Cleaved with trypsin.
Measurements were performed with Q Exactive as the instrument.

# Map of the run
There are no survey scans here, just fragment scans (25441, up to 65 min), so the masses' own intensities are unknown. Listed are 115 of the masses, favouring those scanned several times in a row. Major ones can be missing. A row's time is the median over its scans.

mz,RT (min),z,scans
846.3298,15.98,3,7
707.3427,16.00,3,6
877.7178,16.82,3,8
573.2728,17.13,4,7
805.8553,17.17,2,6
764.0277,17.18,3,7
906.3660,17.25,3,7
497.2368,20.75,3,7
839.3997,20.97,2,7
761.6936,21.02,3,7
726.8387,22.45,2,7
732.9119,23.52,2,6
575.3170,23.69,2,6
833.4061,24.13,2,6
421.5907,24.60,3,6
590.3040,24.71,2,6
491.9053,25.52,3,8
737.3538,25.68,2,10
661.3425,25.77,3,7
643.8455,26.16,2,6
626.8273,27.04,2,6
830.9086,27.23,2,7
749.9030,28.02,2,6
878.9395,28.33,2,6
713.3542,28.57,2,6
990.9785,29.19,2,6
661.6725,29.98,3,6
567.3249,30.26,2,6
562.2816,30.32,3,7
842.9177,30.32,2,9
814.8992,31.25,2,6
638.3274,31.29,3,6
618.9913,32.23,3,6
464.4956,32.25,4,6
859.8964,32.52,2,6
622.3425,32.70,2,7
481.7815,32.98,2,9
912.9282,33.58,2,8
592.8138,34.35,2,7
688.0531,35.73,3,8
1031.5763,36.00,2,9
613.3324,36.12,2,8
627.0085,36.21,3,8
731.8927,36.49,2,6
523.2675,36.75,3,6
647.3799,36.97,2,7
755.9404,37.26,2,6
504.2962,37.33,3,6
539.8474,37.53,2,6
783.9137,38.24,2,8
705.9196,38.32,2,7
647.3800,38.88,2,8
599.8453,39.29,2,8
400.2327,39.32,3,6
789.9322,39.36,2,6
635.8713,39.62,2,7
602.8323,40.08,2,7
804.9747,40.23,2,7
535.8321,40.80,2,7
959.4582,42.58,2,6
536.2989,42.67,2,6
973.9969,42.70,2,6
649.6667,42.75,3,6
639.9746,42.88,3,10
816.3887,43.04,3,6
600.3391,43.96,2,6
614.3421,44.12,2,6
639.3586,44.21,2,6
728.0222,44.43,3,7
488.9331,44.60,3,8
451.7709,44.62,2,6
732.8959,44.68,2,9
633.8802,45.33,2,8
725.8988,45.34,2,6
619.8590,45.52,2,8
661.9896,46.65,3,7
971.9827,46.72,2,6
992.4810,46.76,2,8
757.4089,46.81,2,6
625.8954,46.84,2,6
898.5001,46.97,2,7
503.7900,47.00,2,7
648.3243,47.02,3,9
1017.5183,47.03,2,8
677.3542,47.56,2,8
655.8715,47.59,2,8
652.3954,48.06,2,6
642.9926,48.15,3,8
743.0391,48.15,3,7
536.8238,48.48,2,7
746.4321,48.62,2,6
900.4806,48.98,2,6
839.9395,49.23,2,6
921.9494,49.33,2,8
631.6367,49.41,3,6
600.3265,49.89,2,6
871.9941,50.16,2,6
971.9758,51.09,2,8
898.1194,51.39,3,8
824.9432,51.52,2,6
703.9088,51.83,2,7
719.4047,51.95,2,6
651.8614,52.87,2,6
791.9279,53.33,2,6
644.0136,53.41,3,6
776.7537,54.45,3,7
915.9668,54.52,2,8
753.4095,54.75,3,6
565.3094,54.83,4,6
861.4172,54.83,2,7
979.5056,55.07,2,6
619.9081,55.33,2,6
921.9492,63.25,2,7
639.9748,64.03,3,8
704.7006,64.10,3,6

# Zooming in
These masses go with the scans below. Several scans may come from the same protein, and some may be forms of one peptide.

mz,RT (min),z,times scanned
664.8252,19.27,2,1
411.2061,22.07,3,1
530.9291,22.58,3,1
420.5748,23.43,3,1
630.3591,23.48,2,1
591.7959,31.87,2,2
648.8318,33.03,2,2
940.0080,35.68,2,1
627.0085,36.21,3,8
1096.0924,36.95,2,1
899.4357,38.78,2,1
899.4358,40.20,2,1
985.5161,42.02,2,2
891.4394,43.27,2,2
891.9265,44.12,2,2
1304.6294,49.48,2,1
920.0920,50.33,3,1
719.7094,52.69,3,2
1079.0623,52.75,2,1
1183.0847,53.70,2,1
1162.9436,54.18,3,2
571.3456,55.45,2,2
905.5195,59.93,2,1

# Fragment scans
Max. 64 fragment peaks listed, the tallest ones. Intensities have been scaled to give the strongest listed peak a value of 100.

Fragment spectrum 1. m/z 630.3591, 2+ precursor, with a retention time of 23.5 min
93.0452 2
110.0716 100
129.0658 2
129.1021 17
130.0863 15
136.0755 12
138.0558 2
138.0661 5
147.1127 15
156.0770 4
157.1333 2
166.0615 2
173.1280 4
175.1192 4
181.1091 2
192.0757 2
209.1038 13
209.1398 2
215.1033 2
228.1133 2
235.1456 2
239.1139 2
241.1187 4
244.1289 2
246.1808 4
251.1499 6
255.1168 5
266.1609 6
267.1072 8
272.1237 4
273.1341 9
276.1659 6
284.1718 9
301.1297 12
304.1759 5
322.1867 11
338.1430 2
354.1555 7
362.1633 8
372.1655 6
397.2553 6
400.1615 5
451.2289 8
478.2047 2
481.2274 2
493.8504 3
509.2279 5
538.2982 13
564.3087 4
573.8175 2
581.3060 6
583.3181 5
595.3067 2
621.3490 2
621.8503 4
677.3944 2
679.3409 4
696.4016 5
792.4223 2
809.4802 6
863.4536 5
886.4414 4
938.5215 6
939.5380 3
Candidate peptides:
1. LAHELLADLHK (0.99)
Ions assigned: 110.0716 (imm(H)) | 129.1021 (y1-H2O) | 130.0863 (y1-NH3) | 147.1127 (y1) | 157.1333 (a2) | 181.1091 (int(AH-CO)) | 209.1038 (int(AH)) | 239.1139 (int(HE-CO)) | 251.1499 (int(LH)) | 266.1609 (y2-H2O) | 267.1072 (int(HE)) | 284.1718 (y2) | 304.1759 (b3-H2O) | 322.1867 (b3) | 338.1430 (int(AHE)) | 397.2553 (y3) | 451.2289 (b4) | 538.2982 (y9^2+) | 564.3087 (b5) | 573.8175 (y10^2+) | 583.3181 (y5) | 621.3490 (p-H2O^2+) | 621.8503 (p-NH3^2+) | 677.3944 (b6) | 696.4016 (y6) | 809.4802 (y7) | 863.4536 (b8) | 938.5215 (y8)

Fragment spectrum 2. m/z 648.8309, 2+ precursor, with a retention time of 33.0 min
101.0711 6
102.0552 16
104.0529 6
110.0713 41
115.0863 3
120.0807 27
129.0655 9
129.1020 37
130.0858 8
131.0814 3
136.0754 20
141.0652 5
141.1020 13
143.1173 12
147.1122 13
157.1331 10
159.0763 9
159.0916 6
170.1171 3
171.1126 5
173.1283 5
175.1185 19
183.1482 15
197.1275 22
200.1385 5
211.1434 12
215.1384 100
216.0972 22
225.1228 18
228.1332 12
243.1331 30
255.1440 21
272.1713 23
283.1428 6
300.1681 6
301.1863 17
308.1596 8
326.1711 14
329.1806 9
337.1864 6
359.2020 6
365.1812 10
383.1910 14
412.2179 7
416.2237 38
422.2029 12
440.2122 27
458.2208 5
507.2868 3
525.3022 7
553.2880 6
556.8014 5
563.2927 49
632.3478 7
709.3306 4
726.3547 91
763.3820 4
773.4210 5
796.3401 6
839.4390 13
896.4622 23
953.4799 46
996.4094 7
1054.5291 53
Candidate peptides:
1. ELTGGIYFGSPR (0.99)
Ions assigned: 102.0552 (a1) | 120.0807 (imm(F)) | 131.0814 (int(TG-CO)) | 136.0754 (imm(Y)) | 141.0652 (int(TG-H2O)) | 143.1173 (int(GI-CO)) | 159.0763 (int(TG)) | 171.1126 (int(GI)) | 175.1185 (y1) | 215.1384 (a2) | 216.0972 (int(TGG)) | 225.1228 (b2-H2O) | 228.1332 (int(GGI)) | 243.1331 (b2) | 255.1440 (y2-NH3) | 272.1713 (y2) | 326.1711 (b3-H2O) | 329.1806 (int(LTGG)) | 359.2020 (y3) | 383.1910 (b4-H2O) | 416.2237 (y4) | 440.2122 (b5-H2O) | 458.2208 (b5) | 563.2927 (y5) | 709.3306 (y6-NH3) | 726.3547 (y6) | 839.4390 (y7) | 896.4622 (y8) | 953.4799 (y9) | 1054.5291 (y10)

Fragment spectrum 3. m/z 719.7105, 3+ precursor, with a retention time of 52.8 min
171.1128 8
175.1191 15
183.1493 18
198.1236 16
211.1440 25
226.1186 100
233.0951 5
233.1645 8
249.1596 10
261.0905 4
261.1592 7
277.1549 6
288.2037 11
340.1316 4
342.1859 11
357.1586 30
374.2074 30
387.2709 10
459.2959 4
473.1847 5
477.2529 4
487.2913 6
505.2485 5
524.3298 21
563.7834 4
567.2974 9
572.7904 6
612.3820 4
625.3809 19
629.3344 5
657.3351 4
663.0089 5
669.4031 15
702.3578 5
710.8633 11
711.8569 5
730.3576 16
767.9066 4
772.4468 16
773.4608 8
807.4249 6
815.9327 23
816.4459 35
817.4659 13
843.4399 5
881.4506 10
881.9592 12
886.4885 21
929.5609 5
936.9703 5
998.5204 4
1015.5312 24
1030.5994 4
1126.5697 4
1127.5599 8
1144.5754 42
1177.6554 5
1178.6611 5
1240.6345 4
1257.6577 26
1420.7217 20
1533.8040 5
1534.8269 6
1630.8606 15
Candidate peptides:
1. VAPQMPLYIEENFTHVLR (0.99)
Ions assigned: 171.1128 (b2) | 175.1191 (y1) | 183.1493 (int(PL-CO)) | 198.1236 (int(PQ-CO)) | 211.1440 (int(PL)) | 226.1186 (int(PQ)) | 249.1596 (int(LY-CO)) | 277.1549 (int(LY)) | 288.2037 (y2) | 342.1859 (int(MPL)) | 357.1586 (int(PQM)) | 374.2074 (int(PLY)) | 387.2709 (y3) | 487.2913 (int(PLYI)) | 505.2485 (int(MPLY)) | 524.3298 (y4) | 563.7834 (y9-H2O^2+) | 567.2974 (int(PQMPL)) | 572.7904 (y9^2+) | 625.3809 (y5) | 629.3344 (y10^2+) | 663.0089 (y16^3+) | 702.3578 (y11-NH3^2+) | 710.8633 (y11^2+) | 730.3576 (int(PQMPLY)) | 772.4468 (y6) | 807.4249 (y13-NH3^2+) | 815.9327 (y13^2+) | 881.4506 (y14^2+) | 881.9592 (y14^2+ 13C) | 886.4885 (y7) | 936.9703 (y15-NH3^2+) | 1015.5312 (y8) | 1126.5697 (y9-H2O) | 1144.5754 (y9) | 1240.6345 (y10-NH3) | 1257.6577 (y10) | 1420.7217 (y11) | 1533.8040 (y12) | 1630.8606 (y13)

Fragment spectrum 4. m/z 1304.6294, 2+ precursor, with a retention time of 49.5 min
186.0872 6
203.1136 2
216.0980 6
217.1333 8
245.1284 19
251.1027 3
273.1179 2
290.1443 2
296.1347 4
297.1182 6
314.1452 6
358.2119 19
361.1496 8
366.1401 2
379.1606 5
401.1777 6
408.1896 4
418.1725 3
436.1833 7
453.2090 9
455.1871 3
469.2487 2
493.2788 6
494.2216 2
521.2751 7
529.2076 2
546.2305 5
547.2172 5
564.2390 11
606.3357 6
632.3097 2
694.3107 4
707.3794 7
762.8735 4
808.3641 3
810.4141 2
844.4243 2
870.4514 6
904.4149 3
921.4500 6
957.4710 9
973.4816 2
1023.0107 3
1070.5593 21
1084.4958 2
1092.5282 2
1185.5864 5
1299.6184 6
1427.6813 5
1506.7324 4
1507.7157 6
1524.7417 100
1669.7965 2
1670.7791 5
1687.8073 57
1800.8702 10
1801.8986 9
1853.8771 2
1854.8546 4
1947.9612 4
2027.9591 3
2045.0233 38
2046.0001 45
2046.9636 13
Candidate peptides:
1. YSQGQPFIYPQNDLSYTGNFLR (0.99)
Ions assigned: 186.0872 (int(QG)) | 216.0980 (int(SQ)) | 217.1333 (int(PF-CO)) | 245.1284 (int(PF)) | 251.1027 (b2) | 273.1179 (int(SQG)) | 314.1452 (int(QGQ)) | 358.2119 (int(PFI)) | 361.1496 (b3-H2O) | 379.1606 (b3) | 401.1777 (int(SQGQ)) | 408.1896 (a4) | 418.1725 (b4-H2O) | 436.1833 (b4) | 455.1871 (int(PQND)) | 521.2751 (int(PFIY)) | 546.2305 (b5-H2O) | 547.2172 (b5-NH3) | 564.2390 (b5) | 606.3357 (y5) | 707.3794 (y6) | 762.8735 (y13^2+) | 808.3641 (b7) | 870.4514 (y7) | 904.4149 (b8-NH3) | 921.4500 (b8) | 957.4710 (y8) | 1023.0107 (y17^2+) | 1070.5593 (y9) | 1084.4958 (b9) | 1185.5864 (y10) | 1299.6184 (y11) | 1427.6813 (y12) | 1506.7324 (y13-H2O) | 1507.7157 (y13-NH3) | 1524.7417 (y13) | 1669.7965 (y14-H2O) | 1670.7791 (y14-NH3) | 1687.8073 (y14) | 1800.8702 (y15) | 1947.9612 (y16) | 2027.9591 (y17-NH3) | 2045.0233 (y17)

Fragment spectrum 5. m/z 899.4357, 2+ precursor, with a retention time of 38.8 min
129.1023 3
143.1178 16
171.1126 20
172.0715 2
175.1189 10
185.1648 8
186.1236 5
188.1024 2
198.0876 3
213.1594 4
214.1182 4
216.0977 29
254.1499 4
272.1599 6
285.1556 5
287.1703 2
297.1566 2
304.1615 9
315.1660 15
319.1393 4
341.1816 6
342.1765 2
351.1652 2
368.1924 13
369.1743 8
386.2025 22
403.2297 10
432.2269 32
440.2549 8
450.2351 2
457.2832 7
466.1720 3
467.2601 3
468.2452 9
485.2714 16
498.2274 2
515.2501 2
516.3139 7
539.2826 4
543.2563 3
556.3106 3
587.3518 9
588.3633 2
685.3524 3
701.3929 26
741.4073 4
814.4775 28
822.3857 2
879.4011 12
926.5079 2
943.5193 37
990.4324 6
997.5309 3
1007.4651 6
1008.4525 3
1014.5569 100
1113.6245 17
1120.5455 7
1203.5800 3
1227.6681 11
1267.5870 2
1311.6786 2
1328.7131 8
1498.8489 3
Candidate peptides:
1. VIGNFM(ox)IQGGGFEPGMK (0.85)
Ions assigned: 129.1023 (y1-H2O) | 185.1648 (a2) | 213.1594 (b2) | 432.2269 (y4) | 543.2563 (y5-H2O) | 822.3857 (y8) | 879.4011 (y9) | 990.4324 (y10-NH3) | 1007.4651 (y10) | 1120.5455 (y11) | 1203.5800 (y12-CH4SO) | 1267.5870 (y12)

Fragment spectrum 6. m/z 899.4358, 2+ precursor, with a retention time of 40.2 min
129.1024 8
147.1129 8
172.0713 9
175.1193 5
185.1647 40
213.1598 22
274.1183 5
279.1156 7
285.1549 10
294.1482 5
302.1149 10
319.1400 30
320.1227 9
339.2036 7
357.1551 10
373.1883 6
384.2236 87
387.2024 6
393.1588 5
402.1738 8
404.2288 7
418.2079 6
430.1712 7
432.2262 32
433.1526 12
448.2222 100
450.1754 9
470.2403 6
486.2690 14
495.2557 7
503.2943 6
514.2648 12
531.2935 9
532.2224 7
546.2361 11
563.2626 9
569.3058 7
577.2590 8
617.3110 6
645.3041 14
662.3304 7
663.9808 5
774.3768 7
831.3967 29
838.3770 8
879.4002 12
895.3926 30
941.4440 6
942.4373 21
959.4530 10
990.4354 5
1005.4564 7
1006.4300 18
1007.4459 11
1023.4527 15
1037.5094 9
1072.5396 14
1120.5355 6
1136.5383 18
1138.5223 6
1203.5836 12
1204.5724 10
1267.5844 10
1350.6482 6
Candidate peptides:
1. VIGNFMIQGGGFEPGM(ox)K (0.98)
Ions assigned: 129.1024 (y1-H2O) | 147.1129 (y1) | 172.0713 (int(GN)) | 185.1647 (a2) | 213.1598 (b2) | 279.1156 (int(FM)) | 285.1549 (int(IGN)) | 294.1482 (y2) | 302.1149 (int(PGM(ox))) | 319.1400 (int(GNF)) | 373.1883 (int(MIQ)) | 384.2236 (b4) | 393.1588 (int(NFM)) | 432.2262 (int(IGNF)) | 448.2222 (y4) | 503.2943 (a5) | 514.2648 (b5-NH3) | 531.2935 (b5) | 577.2590 (y5) | 645.3041 (b6-NH3) | 662.3304 (b6) | 774.3768 (y8-CH4SO) | 831.3967 (y9-CH4SO) | 838.3770 (y8) | 895.3926 (y9) | 959.4530 (y10-CH4SO) | 1006.4300 (y10-NH3) | 1023.4527 (y10) | 1072.5396 (y11-CH4SO) | 1136.5383 (y11) | 1203.5836 (b12-H2O) | 1204.5724 (b12-NH3) | 1267.5844 (y12) | 1350.6482 (b13)

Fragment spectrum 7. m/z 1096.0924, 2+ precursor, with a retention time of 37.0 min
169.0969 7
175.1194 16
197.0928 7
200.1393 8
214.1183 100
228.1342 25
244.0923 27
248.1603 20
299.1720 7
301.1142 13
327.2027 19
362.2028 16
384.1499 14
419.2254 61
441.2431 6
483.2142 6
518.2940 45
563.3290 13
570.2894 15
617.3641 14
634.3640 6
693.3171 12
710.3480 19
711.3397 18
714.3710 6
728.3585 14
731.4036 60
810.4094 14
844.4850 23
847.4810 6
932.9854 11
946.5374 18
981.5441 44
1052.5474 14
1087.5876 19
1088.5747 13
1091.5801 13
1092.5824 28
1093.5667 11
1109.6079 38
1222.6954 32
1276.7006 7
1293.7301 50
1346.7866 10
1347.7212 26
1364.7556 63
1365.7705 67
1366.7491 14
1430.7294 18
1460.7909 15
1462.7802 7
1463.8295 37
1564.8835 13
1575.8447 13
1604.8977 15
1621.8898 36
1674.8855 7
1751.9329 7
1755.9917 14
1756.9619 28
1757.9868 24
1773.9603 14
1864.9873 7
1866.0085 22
Candidate peptides:
1. VNINEGTVAAIQHINVVGNTK (0.99)
Ions assigned: 197.0928 (b2-NH3) | 200.1393 (int(NI-CO)) | 214.1183 (b2) | 228.1342 (int(NI)) | 244.0923 (int(NE)) | 248.1603 (y2) | 301.1142 (int(NEG)) | 327.2027 (b3) | 362.2028 (y3) | 419.2254 (y4) | 441.2431 (b4) | 518.2940 (y5) | 570.2894 (b5) | 617.3641 (y6) | 710.3480 (b7-H2O) | 711.3397 (b7-NH3) | 714.3710 (y7-NH3) | 728.3585 (b7) | 731.4036 (y7) | 810.4094 (b8-NH3) | 844.4850 (y8) | 932.9854 (y18^2+) | 981.5441 (y9) | 1087.5876 (p-NH3^2+) | 1092.5824 (y10-NH3) | 1109.6079 (y10) | 1222.6954 (y11) | 1276.7006 (y12-NH3) | 1293.7301 (y12) | 1364.7556 (y13) | 1365.7705 (y13 13C) | 1460.7909 (b14) | 1463.8295 (y14) | 1564.8835 (y15) | 1621.8898 (y16) | 1864.9873 (y18)

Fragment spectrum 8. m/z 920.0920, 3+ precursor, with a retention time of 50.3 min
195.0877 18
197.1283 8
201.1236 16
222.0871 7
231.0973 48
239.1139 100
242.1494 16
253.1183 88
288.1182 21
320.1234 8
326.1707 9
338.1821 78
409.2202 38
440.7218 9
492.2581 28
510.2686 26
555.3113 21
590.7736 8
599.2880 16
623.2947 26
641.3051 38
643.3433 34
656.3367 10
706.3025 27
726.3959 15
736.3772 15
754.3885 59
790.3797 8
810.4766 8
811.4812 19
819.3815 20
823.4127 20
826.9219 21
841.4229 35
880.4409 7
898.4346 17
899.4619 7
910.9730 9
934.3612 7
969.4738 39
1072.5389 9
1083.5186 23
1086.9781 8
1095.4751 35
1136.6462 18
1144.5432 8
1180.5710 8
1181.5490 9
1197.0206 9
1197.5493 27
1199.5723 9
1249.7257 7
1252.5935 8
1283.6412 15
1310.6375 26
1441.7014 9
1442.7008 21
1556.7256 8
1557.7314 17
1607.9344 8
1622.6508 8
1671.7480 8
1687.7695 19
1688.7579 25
Candidate peptides:
1. THVATMLSGANNLMDMKEEDFGLAY (0.99)
Ions assigned: 201.1236 (int(LS)) | 239.1139 (b2) | 242.1494 (int(GLA)) | 253.1183 (y2) | 320.1234 (int(DFG)) | 338.1821 (b3) | 409.2202 (b4) | 440.7218 (b9-H2O^2+) | 492.2581 (b5-H2O) | 510.2686 (b5) | 590.7736 (b12-NH3^2+) | 599.2880 (b12^2+) | 623.2947 (b6-H2O) | 641.3051 (b6) | 726.3959 (a7) | 736.3772 (b7-H2O) | 754.3885 (b7) | 823.4127 (b8-H2O) | 841.4229 (b8) | 880.4409 (b9-H2O) | 898.4346 (b9) | 969.4738 (b10) | 1083.5186 (b11) | 1197.0206 (b22^2+) | 1197.5493 (b12) | 1310.6375 (b13) | 1441.7014 (b14) | 1556.7256 (b15) | 1687.7695 (b16)

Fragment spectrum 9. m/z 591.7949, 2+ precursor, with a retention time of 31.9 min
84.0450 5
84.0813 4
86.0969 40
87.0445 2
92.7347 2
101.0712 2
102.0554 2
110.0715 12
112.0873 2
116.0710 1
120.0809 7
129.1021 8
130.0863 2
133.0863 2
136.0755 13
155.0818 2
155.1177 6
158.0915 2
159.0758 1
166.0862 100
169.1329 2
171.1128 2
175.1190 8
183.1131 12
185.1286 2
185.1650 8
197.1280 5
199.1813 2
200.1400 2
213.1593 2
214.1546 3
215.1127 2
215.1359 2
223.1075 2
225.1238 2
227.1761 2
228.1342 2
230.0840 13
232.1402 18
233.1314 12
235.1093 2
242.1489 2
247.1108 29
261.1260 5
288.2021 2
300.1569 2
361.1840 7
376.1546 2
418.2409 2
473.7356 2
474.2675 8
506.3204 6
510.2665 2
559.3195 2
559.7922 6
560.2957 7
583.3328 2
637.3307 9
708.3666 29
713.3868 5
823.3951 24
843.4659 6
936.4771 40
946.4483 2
Candidate peptides:
1. VM(ox)LDAYLEGR (0.99)
Ions assigned: 84.0450 (imm(E-H2O)) | 86.0969 (imm(L/I)) | 102.0554 (imm(E)) | 112.0873 (imm(R-NH3)) | 136.0755 (imm(Y)) | 158.0915 (y1-NH3) | 175.1190 (y1) | 183.1131 (b2-CH4SO) | 215.1127 (y2-NH3) | 232.1402 (y2) | 233.1314 (int(M(ox)L-CO)) | 235.1093 (int(AY)) | 247.1108 (b2) | 261.1260 (int(M(ox)L)) | 300.1569 (int(LDA)) | 361.1840 (y3) | 376.1546 (int(M(ox)LD)) | 474.2675 (y4) | 559.7922 (p-CH4SO^2+) | 560.2957 (p-CH4SO^2+ 13C) | 637.3307 (y5) | 708.3666 (y6) | 823.3951 (y7) | 936.4771 (y8)

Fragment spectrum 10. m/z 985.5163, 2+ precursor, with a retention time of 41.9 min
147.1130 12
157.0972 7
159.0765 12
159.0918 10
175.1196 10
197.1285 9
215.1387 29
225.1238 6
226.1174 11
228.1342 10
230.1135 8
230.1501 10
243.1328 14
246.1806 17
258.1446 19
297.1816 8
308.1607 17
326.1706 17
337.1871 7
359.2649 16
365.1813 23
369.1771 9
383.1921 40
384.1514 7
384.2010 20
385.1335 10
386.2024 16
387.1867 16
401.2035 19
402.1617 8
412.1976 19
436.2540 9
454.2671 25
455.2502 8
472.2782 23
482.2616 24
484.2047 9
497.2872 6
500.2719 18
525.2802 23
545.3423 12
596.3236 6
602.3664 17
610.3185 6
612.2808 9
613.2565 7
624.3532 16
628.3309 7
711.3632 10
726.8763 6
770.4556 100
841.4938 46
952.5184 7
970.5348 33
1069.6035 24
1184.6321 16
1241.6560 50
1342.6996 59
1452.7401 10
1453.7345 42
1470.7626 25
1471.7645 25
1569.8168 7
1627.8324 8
Candidate peptides:
1. ELTGVQTGDVEAPAGWIVK (0.99)
Ions assigned: 147.1130 (y1) | 157.0972 (int(GV)) | 159.0765 (int(TG)) | 159.0918 (imm(W)) | 215.1387 (a2) | 225.1238 (b2-H2O) | 226.1174 (int(PAG)) | 228.1342 (int(VQ)) | 230.1135 (int(QT)) | 243.1328 (b2) | 246.1806 (y2) | 258.1446 (int(TGV)) | 326.1706 (b3-H2O) | 359.2649 (y3) | 369.1771 (int(EAPA)) | 383.1921 (b4-H2O) | 386.2024 (int(TGVQ)) | 401.2035 (b4) | 402.1617 (int(QTGD)) | 412.1976 (int(PAGW)) | 472.2782 (a5) | 482.2616 (b5-H2O) | 500.2719 (b5) | 525.2802 (int(PAGWI)) | 545.3423 (y4) | 602.3664 (y5) | 610.3185 (b6-H2O) | 624.3532 (int(PAGWIV)) | 628.3309 (b6) | 711.3632 (b7-H2O) | 726.8763 (y14-H2O^2+) | 770.4556 (y7) | 841.4938 (y8) | 952.5184 (y9-H2O) | 970.5348 (y9) | 1069.6035 (y10) | 1184.6321 (y11) | 1241.6560 (y12) | 1342.6996 (y13) | 1452.7401 (y14-H2O) | 1453.7345 (y14-NH3) | 1470.7626 (y14) | 1471.7645 (y14 13C) | 1569.8168 (y15)

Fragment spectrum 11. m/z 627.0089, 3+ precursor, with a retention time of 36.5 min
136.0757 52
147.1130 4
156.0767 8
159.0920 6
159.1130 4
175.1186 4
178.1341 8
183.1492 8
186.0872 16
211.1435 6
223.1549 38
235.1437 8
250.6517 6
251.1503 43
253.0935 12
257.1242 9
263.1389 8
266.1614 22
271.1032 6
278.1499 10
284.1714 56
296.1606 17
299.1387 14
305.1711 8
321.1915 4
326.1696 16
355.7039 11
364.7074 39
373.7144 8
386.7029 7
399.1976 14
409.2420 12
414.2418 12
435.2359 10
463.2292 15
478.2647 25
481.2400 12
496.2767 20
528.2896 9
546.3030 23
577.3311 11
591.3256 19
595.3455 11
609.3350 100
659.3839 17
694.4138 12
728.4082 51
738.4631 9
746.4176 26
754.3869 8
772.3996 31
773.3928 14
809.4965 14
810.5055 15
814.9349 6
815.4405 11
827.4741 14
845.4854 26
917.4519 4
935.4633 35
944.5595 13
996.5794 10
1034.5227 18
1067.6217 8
Candidate peptides:
1. HLPPTLSVVYYPLDHK (0.99)
Ions assigned: 136.0757 (imm(Y)) | 147.1130 (y1) | 183.1492 (int(LP-CO)) | 211.1435 (int(LP)) | 223.1549 (a2) | 235.1437 (int(VY-CO)) | 251.1503 (b2) | 253.0935 (int(DH)) | 263.1389 (int(VY)) | 266.1614 (y2-H2O) | 278.1499 (int(PPT-H2O)) | 284.1714 (y2) | 296.1606 (int(PPT)) | 305.1711 (y5^2+) | 321.1915 (b6-H2O^2+) | 326.1696 (int(PLD)) | 364.7074 (b7-H2O^2+) | 373.7144 (b7^2+) | 386.7029 (y6^2+) | 399.1976 (y3) | 409.2420 (int(LPPT)) | 414.2418 (b8-H2O^2+) | 463.2292 (int(PLDH)) | 496.2767 (int(PPTLS)) | 528.2896 (b5-H2O) | 546.3030 (b5) | 591.3256 (y5-H2O) | 595.3455 (int(PPTLSV)) | 609.3350 (y5) | 659.3839 (b6) | 728.4082 (b7-H2O) | 746.4176 (b7) | 754.3869 (y6-H2O) | 772.3996 (y6) | 814.9349 (y14^2+) | 815.4405 (y14^2+ 13C) | 827.4741 (b8-H2O) | 845.4854 (b8) | 917.4519 (y7-H2O) | 935.4633 (y7) | 944.5595 (b9) | 1034.5227 (y8)

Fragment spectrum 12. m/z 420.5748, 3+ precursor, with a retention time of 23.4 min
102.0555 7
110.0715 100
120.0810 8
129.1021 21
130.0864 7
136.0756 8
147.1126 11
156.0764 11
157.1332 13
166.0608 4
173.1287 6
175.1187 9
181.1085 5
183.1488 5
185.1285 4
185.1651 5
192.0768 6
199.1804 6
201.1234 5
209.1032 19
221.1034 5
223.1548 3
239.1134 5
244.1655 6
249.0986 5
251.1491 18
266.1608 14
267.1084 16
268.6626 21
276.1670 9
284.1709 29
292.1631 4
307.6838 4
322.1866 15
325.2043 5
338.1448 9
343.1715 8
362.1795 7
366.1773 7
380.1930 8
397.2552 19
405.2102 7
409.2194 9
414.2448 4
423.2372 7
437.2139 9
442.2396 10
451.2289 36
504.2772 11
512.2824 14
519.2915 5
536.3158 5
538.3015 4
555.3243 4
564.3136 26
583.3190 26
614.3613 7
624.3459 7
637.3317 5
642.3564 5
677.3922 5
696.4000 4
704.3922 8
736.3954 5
The same neutral mass as scan 1, at another charge and at about the same time. Shared peaks include that scan's b5, b6, y1, y2, y3, y5, y6 and y9^2+.
Candidate peptides:
1. LAHELLADLHK (0.99)
Ions assigned: 102.0555 (imm(E)) | 110.0715 (imm(H)) | 129.1021 (y1-H2O) | 130.0864 (y1-NH3) | 147.1126 (y1) | 157.1332 (a2) | 181.1085 (int(AH-CO)) | 185.1285 (b2) | 209.1032 (int(AH)) | 223.1548 (int(LH-CO)) | 239.1134 (int(HE-CO)) | 249.0986 (int(HE-H2O)) | 251.1491 (int(LH)) | 266.1608 (y2-H2O) | 267.1084 (int(HE)) | 284.1709 (y2) | 292.1631 (y5^2+) | 322.1866 (b3) | 338.1448 (int(AHE)) | 362.1795 (int(HEL-H2O)) | 366.1773 (int(DLH)) | 380.1930 (int(HEL)) | 397.2552 (y3) | 423.2372 (a4) | 437.2139 (int(ADLH)) | 451.2289 (b4) | 512.2824 (y4) | 536.3158 (a5) | 538.3015 (y9^2+) | 564.3136 (b5) | 583.3190 (y5) | 677.3922 (b6) | 696.4000 (y6)

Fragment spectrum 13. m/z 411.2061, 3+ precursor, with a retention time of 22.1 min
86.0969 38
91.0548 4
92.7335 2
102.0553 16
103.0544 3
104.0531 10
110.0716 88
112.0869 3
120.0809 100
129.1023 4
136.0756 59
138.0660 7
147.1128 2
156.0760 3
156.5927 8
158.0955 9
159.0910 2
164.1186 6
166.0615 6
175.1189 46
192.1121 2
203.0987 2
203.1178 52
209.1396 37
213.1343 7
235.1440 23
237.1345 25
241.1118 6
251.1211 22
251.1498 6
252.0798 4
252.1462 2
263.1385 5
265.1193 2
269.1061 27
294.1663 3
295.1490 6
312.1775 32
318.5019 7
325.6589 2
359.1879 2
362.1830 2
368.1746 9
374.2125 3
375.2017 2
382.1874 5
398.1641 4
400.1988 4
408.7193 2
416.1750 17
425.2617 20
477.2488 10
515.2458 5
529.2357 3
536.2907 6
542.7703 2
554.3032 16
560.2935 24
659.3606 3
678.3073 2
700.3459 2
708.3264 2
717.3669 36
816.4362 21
Candidate peptides:
1. FMHVYELHR (0.99)
Ions assigned: 86.0969 (imm(L/I)) | 102.0553 (imm(E)) | 104.0531 (imm(M)) | 110.0716 (imm(H)) | 112.0869 (imm(R-NH3)) | 120.0809 (imm(F)) | 136.0756 (imm(Y)) | 156.5927 (y2^2+) | 175.1189 (y1) | 209.1396 (int(HV-CO)) | 213.1343 (y3^2+) | 235.1440 (int(VY-CO)) | 237.1345 (int(HV)) | 241.1118 (int(MH-CO)) | 251.1211 (a2) | 251.1498 (int(LH)) | 263.1385 (int(VY)) | 269.1061 (int(MH)) | 294.1663 (y2-H2O) | 295.1490 (y2-NH3) | 312.1775 (y2) | 318.5019 (y7^3+) | 359.1879 (y5^2+) | 362.1830 (y8^3+) | 368.1746 (int(MHV)) | 398.1641 (b3-H2O) | 400.1988 (int(HVY)) | 408.7193 (y6^2+) | 416.1750 (b3) | 425.2617 (y3) | 477.2488 (y7^2+) | 515.2458 (b4) | 536.2907 (y4-H2O) | 542.7703 (y8^2+) | 554.3032 (y4) | 678.3073 (b5) | 700.3459 (y5-NH3) | 717.3669 (y5) | 816.4362 (y6)

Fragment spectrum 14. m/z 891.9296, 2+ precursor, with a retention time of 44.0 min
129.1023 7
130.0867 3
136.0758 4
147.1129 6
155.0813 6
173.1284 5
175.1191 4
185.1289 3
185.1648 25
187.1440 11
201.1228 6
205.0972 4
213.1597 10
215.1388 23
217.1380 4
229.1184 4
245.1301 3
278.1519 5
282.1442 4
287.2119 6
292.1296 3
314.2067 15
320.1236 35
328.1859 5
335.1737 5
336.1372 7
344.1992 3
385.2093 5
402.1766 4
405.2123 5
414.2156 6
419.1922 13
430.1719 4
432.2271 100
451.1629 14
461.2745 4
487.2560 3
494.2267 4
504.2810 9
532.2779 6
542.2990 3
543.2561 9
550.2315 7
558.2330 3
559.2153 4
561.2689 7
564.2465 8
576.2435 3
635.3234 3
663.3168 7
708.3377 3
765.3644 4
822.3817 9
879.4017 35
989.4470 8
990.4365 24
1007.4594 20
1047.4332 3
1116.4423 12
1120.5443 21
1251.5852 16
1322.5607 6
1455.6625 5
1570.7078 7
Compared with scan 5, this peptide measures about 15.01 Da lighter. The peaks in common include scan 5's b2, y4, y8, y9, y10 and y11.
Candidate peptides:
1. VIGN(deam)FMIQGGGFEPGMK (0.95)
Ions assigned: 129.1023 (y1-H2O) | 130.0867 (y1-NH3) | 147.1129 (y1) | 155.0813 (int(PG)) | 185.1648 (a2) | 205.0972 (int(GF)) | 213.1597 (b2) | 217.1380 (int(MI-CO)) | 245.1301 (int(MI)) | 278.1519 (y2) | 320.1236 (int(GN(deam)F)) | 335.1737 (y3) | 385.2093 (b4) | 414.2156 (y4-H2O) | 432.2271 (y4) | 451.1629 (int(GN(deam)FM)) | 504.2810 (a5) | 532.2779 (b5) | 543.2561 (y5-H2O) | 561.2689 (y5) | 635.3234 (a6) | 663.3168 (b6) | 708.3377 (y6) | 765.3644 (y7) | 822.3817 (y8) | 879.4017 (y9) | 989.4470 (y10-H2O) | 990.4365 (y10-NH3) | 1007.4594 (y10) | 1120.5443 (y11) | 1251.5852 (y12) | 1570.7078 (y15)

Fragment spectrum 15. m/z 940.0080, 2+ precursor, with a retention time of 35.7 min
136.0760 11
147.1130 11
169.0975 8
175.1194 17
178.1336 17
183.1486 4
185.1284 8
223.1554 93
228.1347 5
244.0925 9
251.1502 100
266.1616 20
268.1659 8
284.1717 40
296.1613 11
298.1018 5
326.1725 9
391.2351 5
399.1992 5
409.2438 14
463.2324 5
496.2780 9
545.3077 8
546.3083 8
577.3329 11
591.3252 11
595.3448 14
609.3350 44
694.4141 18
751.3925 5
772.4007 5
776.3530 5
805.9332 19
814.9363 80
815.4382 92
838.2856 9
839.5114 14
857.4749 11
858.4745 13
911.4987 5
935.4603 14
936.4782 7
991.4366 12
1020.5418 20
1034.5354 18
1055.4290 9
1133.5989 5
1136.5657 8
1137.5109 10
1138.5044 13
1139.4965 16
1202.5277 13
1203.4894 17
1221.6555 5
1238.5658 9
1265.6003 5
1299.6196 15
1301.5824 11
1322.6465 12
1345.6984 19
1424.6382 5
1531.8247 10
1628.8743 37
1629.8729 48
Same neutral mass as scan 11, at another charge. Recurring here: that scan's y1, y2, y3, y5, y6, y7, y8 and y14^2+.
Candidate peptides:
1. HLPPTLSVVYYPLDHK (0.99)
Ions assigned: 136.0760 (imm(Y)) | 147.1130 (y1) | 223.1554 (a2) | 251.1502 (b2) | 266.1616 (y2-H2O) | 284.1717 (y2) | 296.1613 (int(PPT)) | 326.1725 (int(PLD)) | 399.1992 (y3) | 409.2438 (int(LPPT)) | 463.2324 (int(PLDH)) | 496.2780 (int(PPTLS)) | 545.3077 (b10-H2O^2+) | 546.3083 (b5) | 591.3252 (y5-H2O) | 595.3448 (int(PPTLSV)) | 609.3350 (y5) | 772.4007 (y6) | 805.9332 (y14-H2O^2+) | 814.9363 (y14^2+) | 815.4382 (y14^2+ 13C) | 935.4603 (y7) | 1034.5354 (y8) | 1133.5989 (y9) | 1531.8247 (y13) | 1628.8743 (y14) | 1629.8729 (y14 13C)

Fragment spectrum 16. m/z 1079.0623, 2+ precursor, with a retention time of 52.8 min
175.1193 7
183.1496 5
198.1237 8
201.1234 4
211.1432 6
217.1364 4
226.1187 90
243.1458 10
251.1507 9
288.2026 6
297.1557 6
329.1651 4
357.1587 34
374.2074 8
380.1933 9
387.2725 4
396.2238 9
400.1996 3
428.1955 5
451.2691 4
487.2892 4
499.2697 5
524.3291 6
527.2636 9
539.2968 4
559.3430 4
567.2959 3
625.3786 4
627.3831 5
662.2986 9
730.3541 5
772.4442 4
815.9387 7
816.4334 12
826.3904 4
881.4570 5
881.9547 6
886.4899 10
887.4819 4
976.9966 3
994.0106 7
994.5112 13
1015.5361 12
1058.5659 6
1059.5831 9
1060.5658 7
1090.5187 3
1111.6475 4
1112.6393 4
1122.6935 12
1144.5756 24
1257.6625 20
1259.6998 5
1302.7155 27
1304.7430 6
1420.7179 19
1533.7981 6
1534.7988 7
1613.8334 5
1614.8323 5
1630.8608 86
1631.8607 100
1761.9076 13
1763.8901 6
Same neutral mass as scan 3, at another charge and at about the same time. The peaks in common include scan 3's y8, y9, y10, y11, y12, y13, y13^2+ and y14^2+.
Candidate peptides:
1. VAPQMPLYIEENFTHVLR (0.99)
Ions assigned: 175.1193 (y1) | 288.2026 (y2) | 297.1557 (int(APQ)) | 357.1587 (int(PQM)) | 374.2074 (int(PLY)) | 387.2725 (y3) | 396.2238 (b4) | 428.1955 (int(APQM)) | 451.2691 (int(THVL)) | 487.2892 (int(PLYI)) | 499.2697 (a5) | 524.3291 (y4) | 527.2636 (b5) | 567.2959 (int(PQMPL)) | 625.3786 (y5) | 772.4442 (y6) | 815.9387 (y13^2+) | 816.4334 (y13^2+ 13C) | 881.4570 (y14^2+) | 881.9547 (y14^2+ 13C) | 886.4899 (y7) | 994.0106 (y16^2+) | 994.5112 (y16^2+ 13C) | 1015.5361 (y8) | 1144.5756 (y9) | 1257.6625 (y10) | 1420.7179 (y11) | 1533.7981 (y12) | 1534.7988 (y12 13C) | 1613.8334 (y13-NH3) | 1614.8323 (y13-NH3 13C) | 1630.8608 (y13) | 1631.8607 (y13 13C) | 1761.9076 (y14)

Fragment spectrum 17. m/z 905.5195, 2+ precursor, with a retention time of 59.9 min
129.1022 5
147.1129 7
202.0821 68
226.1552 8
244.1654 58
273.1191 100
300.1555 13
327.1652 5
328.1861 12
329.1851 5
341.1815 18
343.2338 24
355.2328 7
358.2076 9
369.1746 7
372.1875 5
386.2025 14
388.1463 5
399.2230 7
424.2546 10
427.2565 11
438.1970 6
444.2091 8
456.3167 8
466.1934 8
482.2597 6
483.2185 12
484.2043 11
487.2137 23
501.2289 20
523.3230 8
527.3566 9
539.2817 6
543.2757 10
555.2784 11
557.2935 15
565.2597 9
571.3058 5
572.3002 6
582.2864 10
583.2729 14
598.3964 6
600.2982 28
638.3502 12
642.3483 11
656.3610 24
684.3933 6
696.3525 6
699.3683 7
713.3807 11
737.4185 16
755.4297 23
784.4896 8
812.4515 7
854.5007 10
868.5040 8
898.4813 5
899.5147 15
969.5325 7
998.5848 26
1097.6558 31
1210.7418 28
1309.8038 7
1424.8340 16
Candidate peptides:
1. SNAIDVIVVDSVAALVPK (0.99)
Ions assigned: 129.1022 (y1-H2O) | 147.1129 (y1) | 202.0821 (b2) | 226.1552 (y2-H2O) | 244.1654 (y2) | 273.1191 (b3) | 300.1555 (int(AID)) | 328.1861 (int(IDV)) | 343.2338 (y3) | 355.2328 (int(VAAL)) | 358.2076 (a4) | 369.1746 (b4-NH3) | 386.2025 (b4) | 399.2230 (int(AIDV)) | 427.2565 (int(DVIV)) | 456.3167 (y4) | 483.2185 (b5-H2O) | 484.2043 (b5-NH3) | 501.2289 (b5) | 527.3566 (y5) | 572.3002 (a6) | 582.2864 (b6-H2O) | 583.2729 (b6-NH3) | 598.3964 (y6) | 600.2982 (b6) | 696.3525 (b7-NH3) | 713.3807 (b7) | 784.4896 (y8) | 812.4515 (b8) | 899.5147 (y9) | 998.5848 (y10) | 1097.6558 (y11) | 1210.7418 (y12) | 1309.8038 (y13) | 1424.8340 (y14)

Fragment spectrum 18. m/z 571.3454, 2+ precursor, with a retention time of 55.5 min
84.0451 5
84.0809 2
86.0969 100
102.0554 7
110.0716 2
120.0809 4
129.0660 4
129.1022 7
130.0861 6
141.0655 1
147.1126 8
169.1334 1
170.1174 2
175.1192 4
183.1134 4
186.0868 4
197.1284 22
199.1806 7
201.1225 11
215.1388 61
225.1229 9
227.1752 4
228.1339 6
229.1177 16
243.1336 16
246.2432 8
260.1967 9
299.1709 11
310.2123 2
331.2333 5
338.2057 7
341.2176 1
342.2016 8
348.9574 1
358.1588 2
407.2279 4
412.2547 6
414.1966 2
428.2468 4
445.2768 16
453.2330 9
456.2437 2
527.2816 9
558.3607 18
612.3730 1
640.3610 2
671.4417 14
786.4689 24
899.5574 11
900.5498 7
Candidate peptides:
1. ELLDLINALK (0.99)
Ions assigned: 84.0451 (imm(E-H2O)) | 84.0809 (imm(K-NH3)) | 86.0969 (imm(L/I)) | 102.0554 (a1) | 129.1022 (y1-H2O) | 130.0861 (y1-NH3) | 147.1126 (y1) | 186.0868 (int(NA)) | 199.1806 (int(LL-CO)) | 201.1225 (int(LD-CO)) | 215.1388 (a2) | 225.1229 (b2-H2O) | 227.1752 (int(LL)) | 228.1339 (int(IN)) | 229.1177 (int(LD)) | 243.1336 (b2) | 260.1967 (y2) | 299.1709 (int(INA)) | 331.2333 (y3) | 338.2057 (b3-H2O) | 341.2176 (int(LIN)) | 342.2016 (int(LLD)) | 412.2547 (int(LINA)) | 428.2468 (y4-NH3) | 445.2768 (y4) | 453.2330 (b4-H2O) | 456.2437 (int(DLIN)) | 558.3607 (y5) | 671.4417 (y6) | 786.4689 (y7) | 899.5574 (y8)

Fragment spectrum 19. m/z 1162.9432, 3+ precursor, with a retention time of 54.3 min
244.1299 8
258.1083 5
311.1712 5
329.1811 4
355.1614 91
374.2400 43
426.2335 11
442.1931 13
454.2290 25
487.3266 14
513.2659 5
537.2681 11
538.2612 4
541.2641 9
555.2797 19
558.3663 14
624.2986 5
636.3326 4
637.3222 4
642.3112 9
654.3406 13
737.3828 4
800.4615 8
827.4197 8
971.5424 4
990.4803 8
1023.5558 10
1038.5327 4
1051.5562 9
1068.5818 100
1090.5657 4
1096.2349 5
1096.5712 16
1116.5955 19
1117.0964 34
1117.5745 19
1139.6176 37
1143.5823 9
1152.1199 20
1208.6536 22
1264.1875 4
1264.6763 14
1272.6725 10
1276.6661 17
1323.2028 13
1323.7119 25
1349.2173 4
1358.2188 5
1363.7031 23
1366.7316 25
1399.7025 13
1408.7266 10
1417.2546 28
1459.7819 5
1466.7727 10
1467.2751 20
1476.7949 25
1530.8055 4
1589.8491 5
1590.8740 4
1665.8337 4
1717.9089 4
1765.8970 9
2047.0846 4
Candidate peptides: no peptide assigned

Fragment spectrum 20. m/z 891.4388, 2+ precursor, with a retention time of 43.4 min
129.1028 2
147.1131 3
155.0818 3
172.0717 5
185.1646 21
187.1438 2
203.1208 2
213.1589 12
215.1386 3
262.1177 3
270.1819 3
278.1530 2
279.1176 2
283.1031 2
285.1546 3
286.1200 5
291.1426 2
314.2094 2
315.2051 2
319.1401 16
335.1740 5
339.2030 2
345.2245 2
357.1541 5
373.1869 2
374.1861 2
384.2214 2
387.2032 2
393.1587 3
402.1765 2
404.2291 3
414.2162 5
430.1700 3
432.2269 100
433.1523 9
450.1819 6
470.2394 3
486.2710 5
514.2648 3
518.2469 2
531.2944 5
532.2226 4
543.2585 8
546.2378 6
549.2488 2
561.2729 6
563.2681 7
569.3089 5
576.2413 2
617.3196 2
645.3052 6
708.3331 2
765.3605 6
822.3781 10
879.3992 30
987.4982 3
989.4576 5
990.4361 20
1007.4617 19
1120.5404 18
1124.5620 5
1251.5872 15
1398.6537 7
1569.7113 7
Compared with scan 14, this peptide measures about 0.98 Da lighter. The peaks in common include scan 14's y5, y6, y7, y8, y9, y10, y11 and y12. Shifted by that mass: scan 14's b4 to 384.2214, b5 to 531.2944, y15 to 1569.7113.
Candidate peptides:
1. VIGNFMIQGGGFEPGMK (0.99)
Ions assigned: 129.1028 (y1-H2O) | 147.1131 (y1) | 155.0818 (int(PG)) | 172.0717 (int(GN)) | 185.1646 (a2) | 213.1589 (b2) | 262.1177 (int(NF)) | 270.1819 (b3) | 278.1530 (y2) | 279.1176 (int(FM)) | 285.1546 (int(IGN)) | 286.1200 (int(PGM)) | 319.1401 (int(GNF)) | 335.1740 (y3) | 373.1869 (int(MIQ)) | 384.2214 (b4) | 393.1587 (int(NFM)) | 414.2162 (y4-H2O) | 432.2269 (y4) | 450.1819 (int(GNFM)) | 514.2648 (b5-NH3) | 531.2944 (b5) | 543.2585 (y5-H2O) | 561.2729 (y5) | 645.3052 (b6-NH3) | 708.3331 (y6) | 765.3605 (y7) | 822.3781 (y8) | 879.3992 (y9) | 989.4576 (y10-H2O) | 990.4361 (y10-NH3) | 1007.4617 (y10) | 1120.5404 (y11) | 1251.5872 (y12) | 1398.6537 (y13) | 1569.7113 (y15)

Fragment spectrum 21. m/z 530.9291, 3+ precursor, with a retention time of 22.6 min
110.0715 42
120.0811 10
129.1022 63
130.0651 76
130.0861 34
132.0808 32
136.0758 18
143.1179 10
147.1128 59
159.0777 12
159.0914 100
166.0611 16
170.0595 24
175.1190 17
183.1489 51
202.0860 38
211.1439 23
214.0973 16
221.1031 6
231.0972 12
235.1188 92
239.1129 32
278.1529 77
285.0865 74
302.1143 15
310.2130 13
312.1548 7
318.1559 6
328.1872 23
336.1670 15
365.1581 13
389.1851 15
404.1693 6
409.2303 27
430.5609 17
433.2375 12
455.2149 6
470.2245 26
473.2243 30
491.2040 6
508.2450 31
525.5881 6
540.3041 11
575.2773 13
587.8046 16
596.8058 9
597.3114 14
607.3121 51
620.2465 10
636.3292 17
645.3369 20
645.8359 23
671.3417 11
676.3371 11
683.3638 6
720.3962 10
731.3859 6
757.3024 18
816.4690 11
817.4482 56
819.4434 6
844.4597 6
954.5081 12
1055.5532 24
Candidate peptides:
1. WDPHTHPIVTEMK (0.99)
Ions assigned: 110.0715 (imm(H)) | 129.1022 (y1-H2O) | 130.0861 (y1-NH3) | 147.1128 (y1) | 159.0914 (imm(W)) | 278.1529 (y2) | 302.1143 (b2) | 310.2130 (int(PIV)) | 318.1559 (int(PHT-H2O)) | 336.1670 (int(PHT)) | 389.1851 (y3-H2O) | 409.2303 (y7^2+) | 430.5609 (y11^3+) | 473.2243 (int(PHTH)) | 508.2450 (y4) | 540.3041 (int(PIVTE)) | 587.8046 (y10-H2O^2+) | 596.8058 (y10^2+) | 607.3121 (y5) | 636.3292 (y11-H2O^2+) | 645.3369 (y11^2+) | 645.8359 (y11^2+ 13C) | 671.3417 (int(PIVTEM)) | 683.3638 (int(PHTHPI)) | 720.3962 (y6) | 817.4482 (y7) | 954.5081 (y8) | 1055.5532 (y9)

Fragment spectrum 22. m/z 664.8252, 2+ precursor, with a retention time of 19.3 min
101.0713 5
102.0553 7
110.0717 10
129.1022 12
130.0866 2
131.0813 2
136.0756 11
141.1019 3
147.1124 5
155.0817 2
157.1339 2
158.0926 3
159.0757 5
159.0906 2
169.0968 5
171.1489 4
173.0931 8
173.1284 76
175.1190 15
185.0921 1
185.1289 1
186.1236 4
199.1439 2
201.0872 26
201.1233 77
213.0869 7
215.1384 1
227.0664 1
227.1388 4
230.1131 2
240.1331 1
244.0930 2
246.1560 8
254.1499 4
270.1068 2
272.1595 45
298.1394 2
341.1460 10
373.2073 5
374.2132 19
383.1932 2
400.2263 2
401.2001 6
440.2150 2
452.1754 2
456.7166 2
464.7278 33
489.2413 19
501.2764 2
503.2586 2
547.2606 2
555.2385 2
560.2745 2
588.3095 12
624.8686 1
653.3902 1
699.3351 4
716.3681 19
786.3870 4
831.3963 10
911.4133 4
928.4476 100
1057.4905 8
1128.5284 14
Candidate peptides:
1. SLAEPDQVDQAR (0.99)
Ions assigned: 101.0713 (imm(Q)) | 102.0553 (imm(E)) | 157.1339 (int(LA-CO)) | 158.0926 (y1-NH3) | 173.0931 (int(AE-CO)) | 173.1284 (a2) | 175.1190 (y1) | 185.0921 (int(PD-CO)) | 185.1289 (int(LA)) | 201.0872 (int(AE)) | 201.1233 (b2) | 213.0869 (int(PD)) | 244.0930 (int(DQ)) | 246.1560 (y2) | 254.1499 (b3-H2O) | 272.1595 (b3) | 298.1394 (int(AEP)) | 341.1460 (int(PDQ)) | 373.2073 (a4) | 374.2132 (y3) | 383.1932 (b4-H2O) | 401.2001 (b4) | 440.2150 (int(PDQV)) | 464.7278 (y8^2+) | 489.2413 (y4) | 555.2385 (int(PDQVD)) | 588.3095 (y5) | 699.3351 (y6-NH3) | 716.3681 (y6) | 831.3963 (y7) | 911.4133 (y8-NH3) | 928.4476 (y8) | 1057.4905 (y9) | 1128.5284 (y10)

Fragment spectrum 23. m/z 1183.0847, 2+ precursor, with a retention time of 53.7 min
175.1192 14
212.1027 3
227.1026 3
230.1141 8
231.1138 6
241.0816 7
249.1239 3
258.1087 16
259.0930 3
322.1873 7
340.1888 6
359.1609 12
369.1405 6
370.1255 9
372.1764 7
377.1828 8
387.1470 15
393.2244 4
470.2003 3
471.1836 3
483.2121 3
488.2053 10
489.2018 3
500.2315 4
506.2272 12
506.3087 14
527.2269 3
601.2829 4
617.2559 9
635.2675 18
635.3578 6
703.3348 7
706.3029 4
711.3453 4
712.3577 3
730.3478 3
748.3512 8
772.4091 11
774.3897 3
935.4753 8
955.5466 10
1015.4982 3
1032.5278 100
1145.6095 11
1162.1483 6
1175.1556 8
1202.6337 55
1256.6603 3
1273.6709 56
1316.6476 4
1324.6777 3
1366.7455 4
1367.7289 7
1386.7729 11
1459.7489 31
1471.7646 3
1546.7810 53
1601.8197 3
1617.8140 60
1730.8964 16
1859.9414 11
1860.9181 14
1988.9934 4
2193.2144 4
Candidate peptides:
1. FTQEEIASWAGLPYHELAFR (0.99)
Ions assigned: 175.1192 (y1) | 212.1027 (int(TQ-H2O)) | 230.1141 (int(TQ)) | 231.1138 (b2-H2O) | 241.0816 (int(EE-H2O)) | 249.1239 (b2) | 258.1087 (int(QE)) | 259.0930 (int(EE)) | 322.1873 (y2) | 372.1764 (int(EEI)) | 377.1828 (b3) | 393.2244 (y3) | 489.2018 (b4-NH3) | 500.2315 (int(QEEI)) | 506.2272 (b4) | 506.3087 (y4) | 527.2269 (int(PYHE)) | 617.2559 (b5-H2O) | 635.2675 (b5) | 635.3578 (y5) | 711.3453 (int(PYHELA)) | 730.3478 (b6-H2O) | 748.3512 (b6) | 772.4091 (y6) | 935.4753 (y7) | 1015.4982 (y8-NH3) | 1032.5278 (y8) | 1145.6095 (y9) | 1202.6337 (y10) | 1273.6709 (y11) | 1459.7489 (y12) | 1546.7810 (y13) | 1617.8140 (y14) | 1730.8964 (y15) | 1859.9414 (y16) | 1988.9934 (y17)

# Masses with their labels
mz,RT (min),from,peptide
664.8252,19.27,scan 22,SLAEPDQVDQAR
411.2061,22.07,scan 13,FMHVYELHR
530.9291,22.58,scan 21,WDPHTHPIVTEMK
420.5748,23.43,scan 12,LAHELLADLHK
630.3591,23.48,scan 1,LAHELLADLHK
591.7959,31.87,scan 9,VM(ox)LDAYLEGR
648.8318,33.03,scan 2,ELTGGIYFGSPR
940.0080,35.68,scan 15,HLPPTLSVVYYPLDHK
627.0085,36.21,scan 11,HLPPTLSVVYYPLDHK
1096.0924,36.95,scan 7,VNINEGTVAAIQHINVVGNTK
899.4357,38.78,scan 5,VIGNFM(ox)IQGGGFEPGMK
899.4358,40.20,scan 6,VIGNFMIQGGGFEPGM(ox)K
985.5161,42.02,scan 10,ELTGVQTGDVEAPAGWIVK
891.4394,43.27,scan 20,VIGNFMIQGGGFEPGMK
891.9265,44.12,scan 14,VIGN(deam)FMIQGGGFEPGMK
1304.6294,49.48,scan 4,YSQGQPFIYPQNDLSYTGNFLR
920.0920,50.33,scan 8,THVATMLSGANNLMDMKEEDFGLAY
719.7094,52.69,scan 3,VAPQMPLYIEENFTHVLR
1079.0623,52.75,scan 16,VAPQMPLYIEENFTHVLR
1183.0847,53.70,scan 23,FTQEEIASWAGLPYHELAFR
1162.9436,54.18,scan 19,unassigned
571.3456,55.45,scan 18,ELLDLINALK
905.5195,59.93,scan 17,SNAIDVIVVDSVAALVPK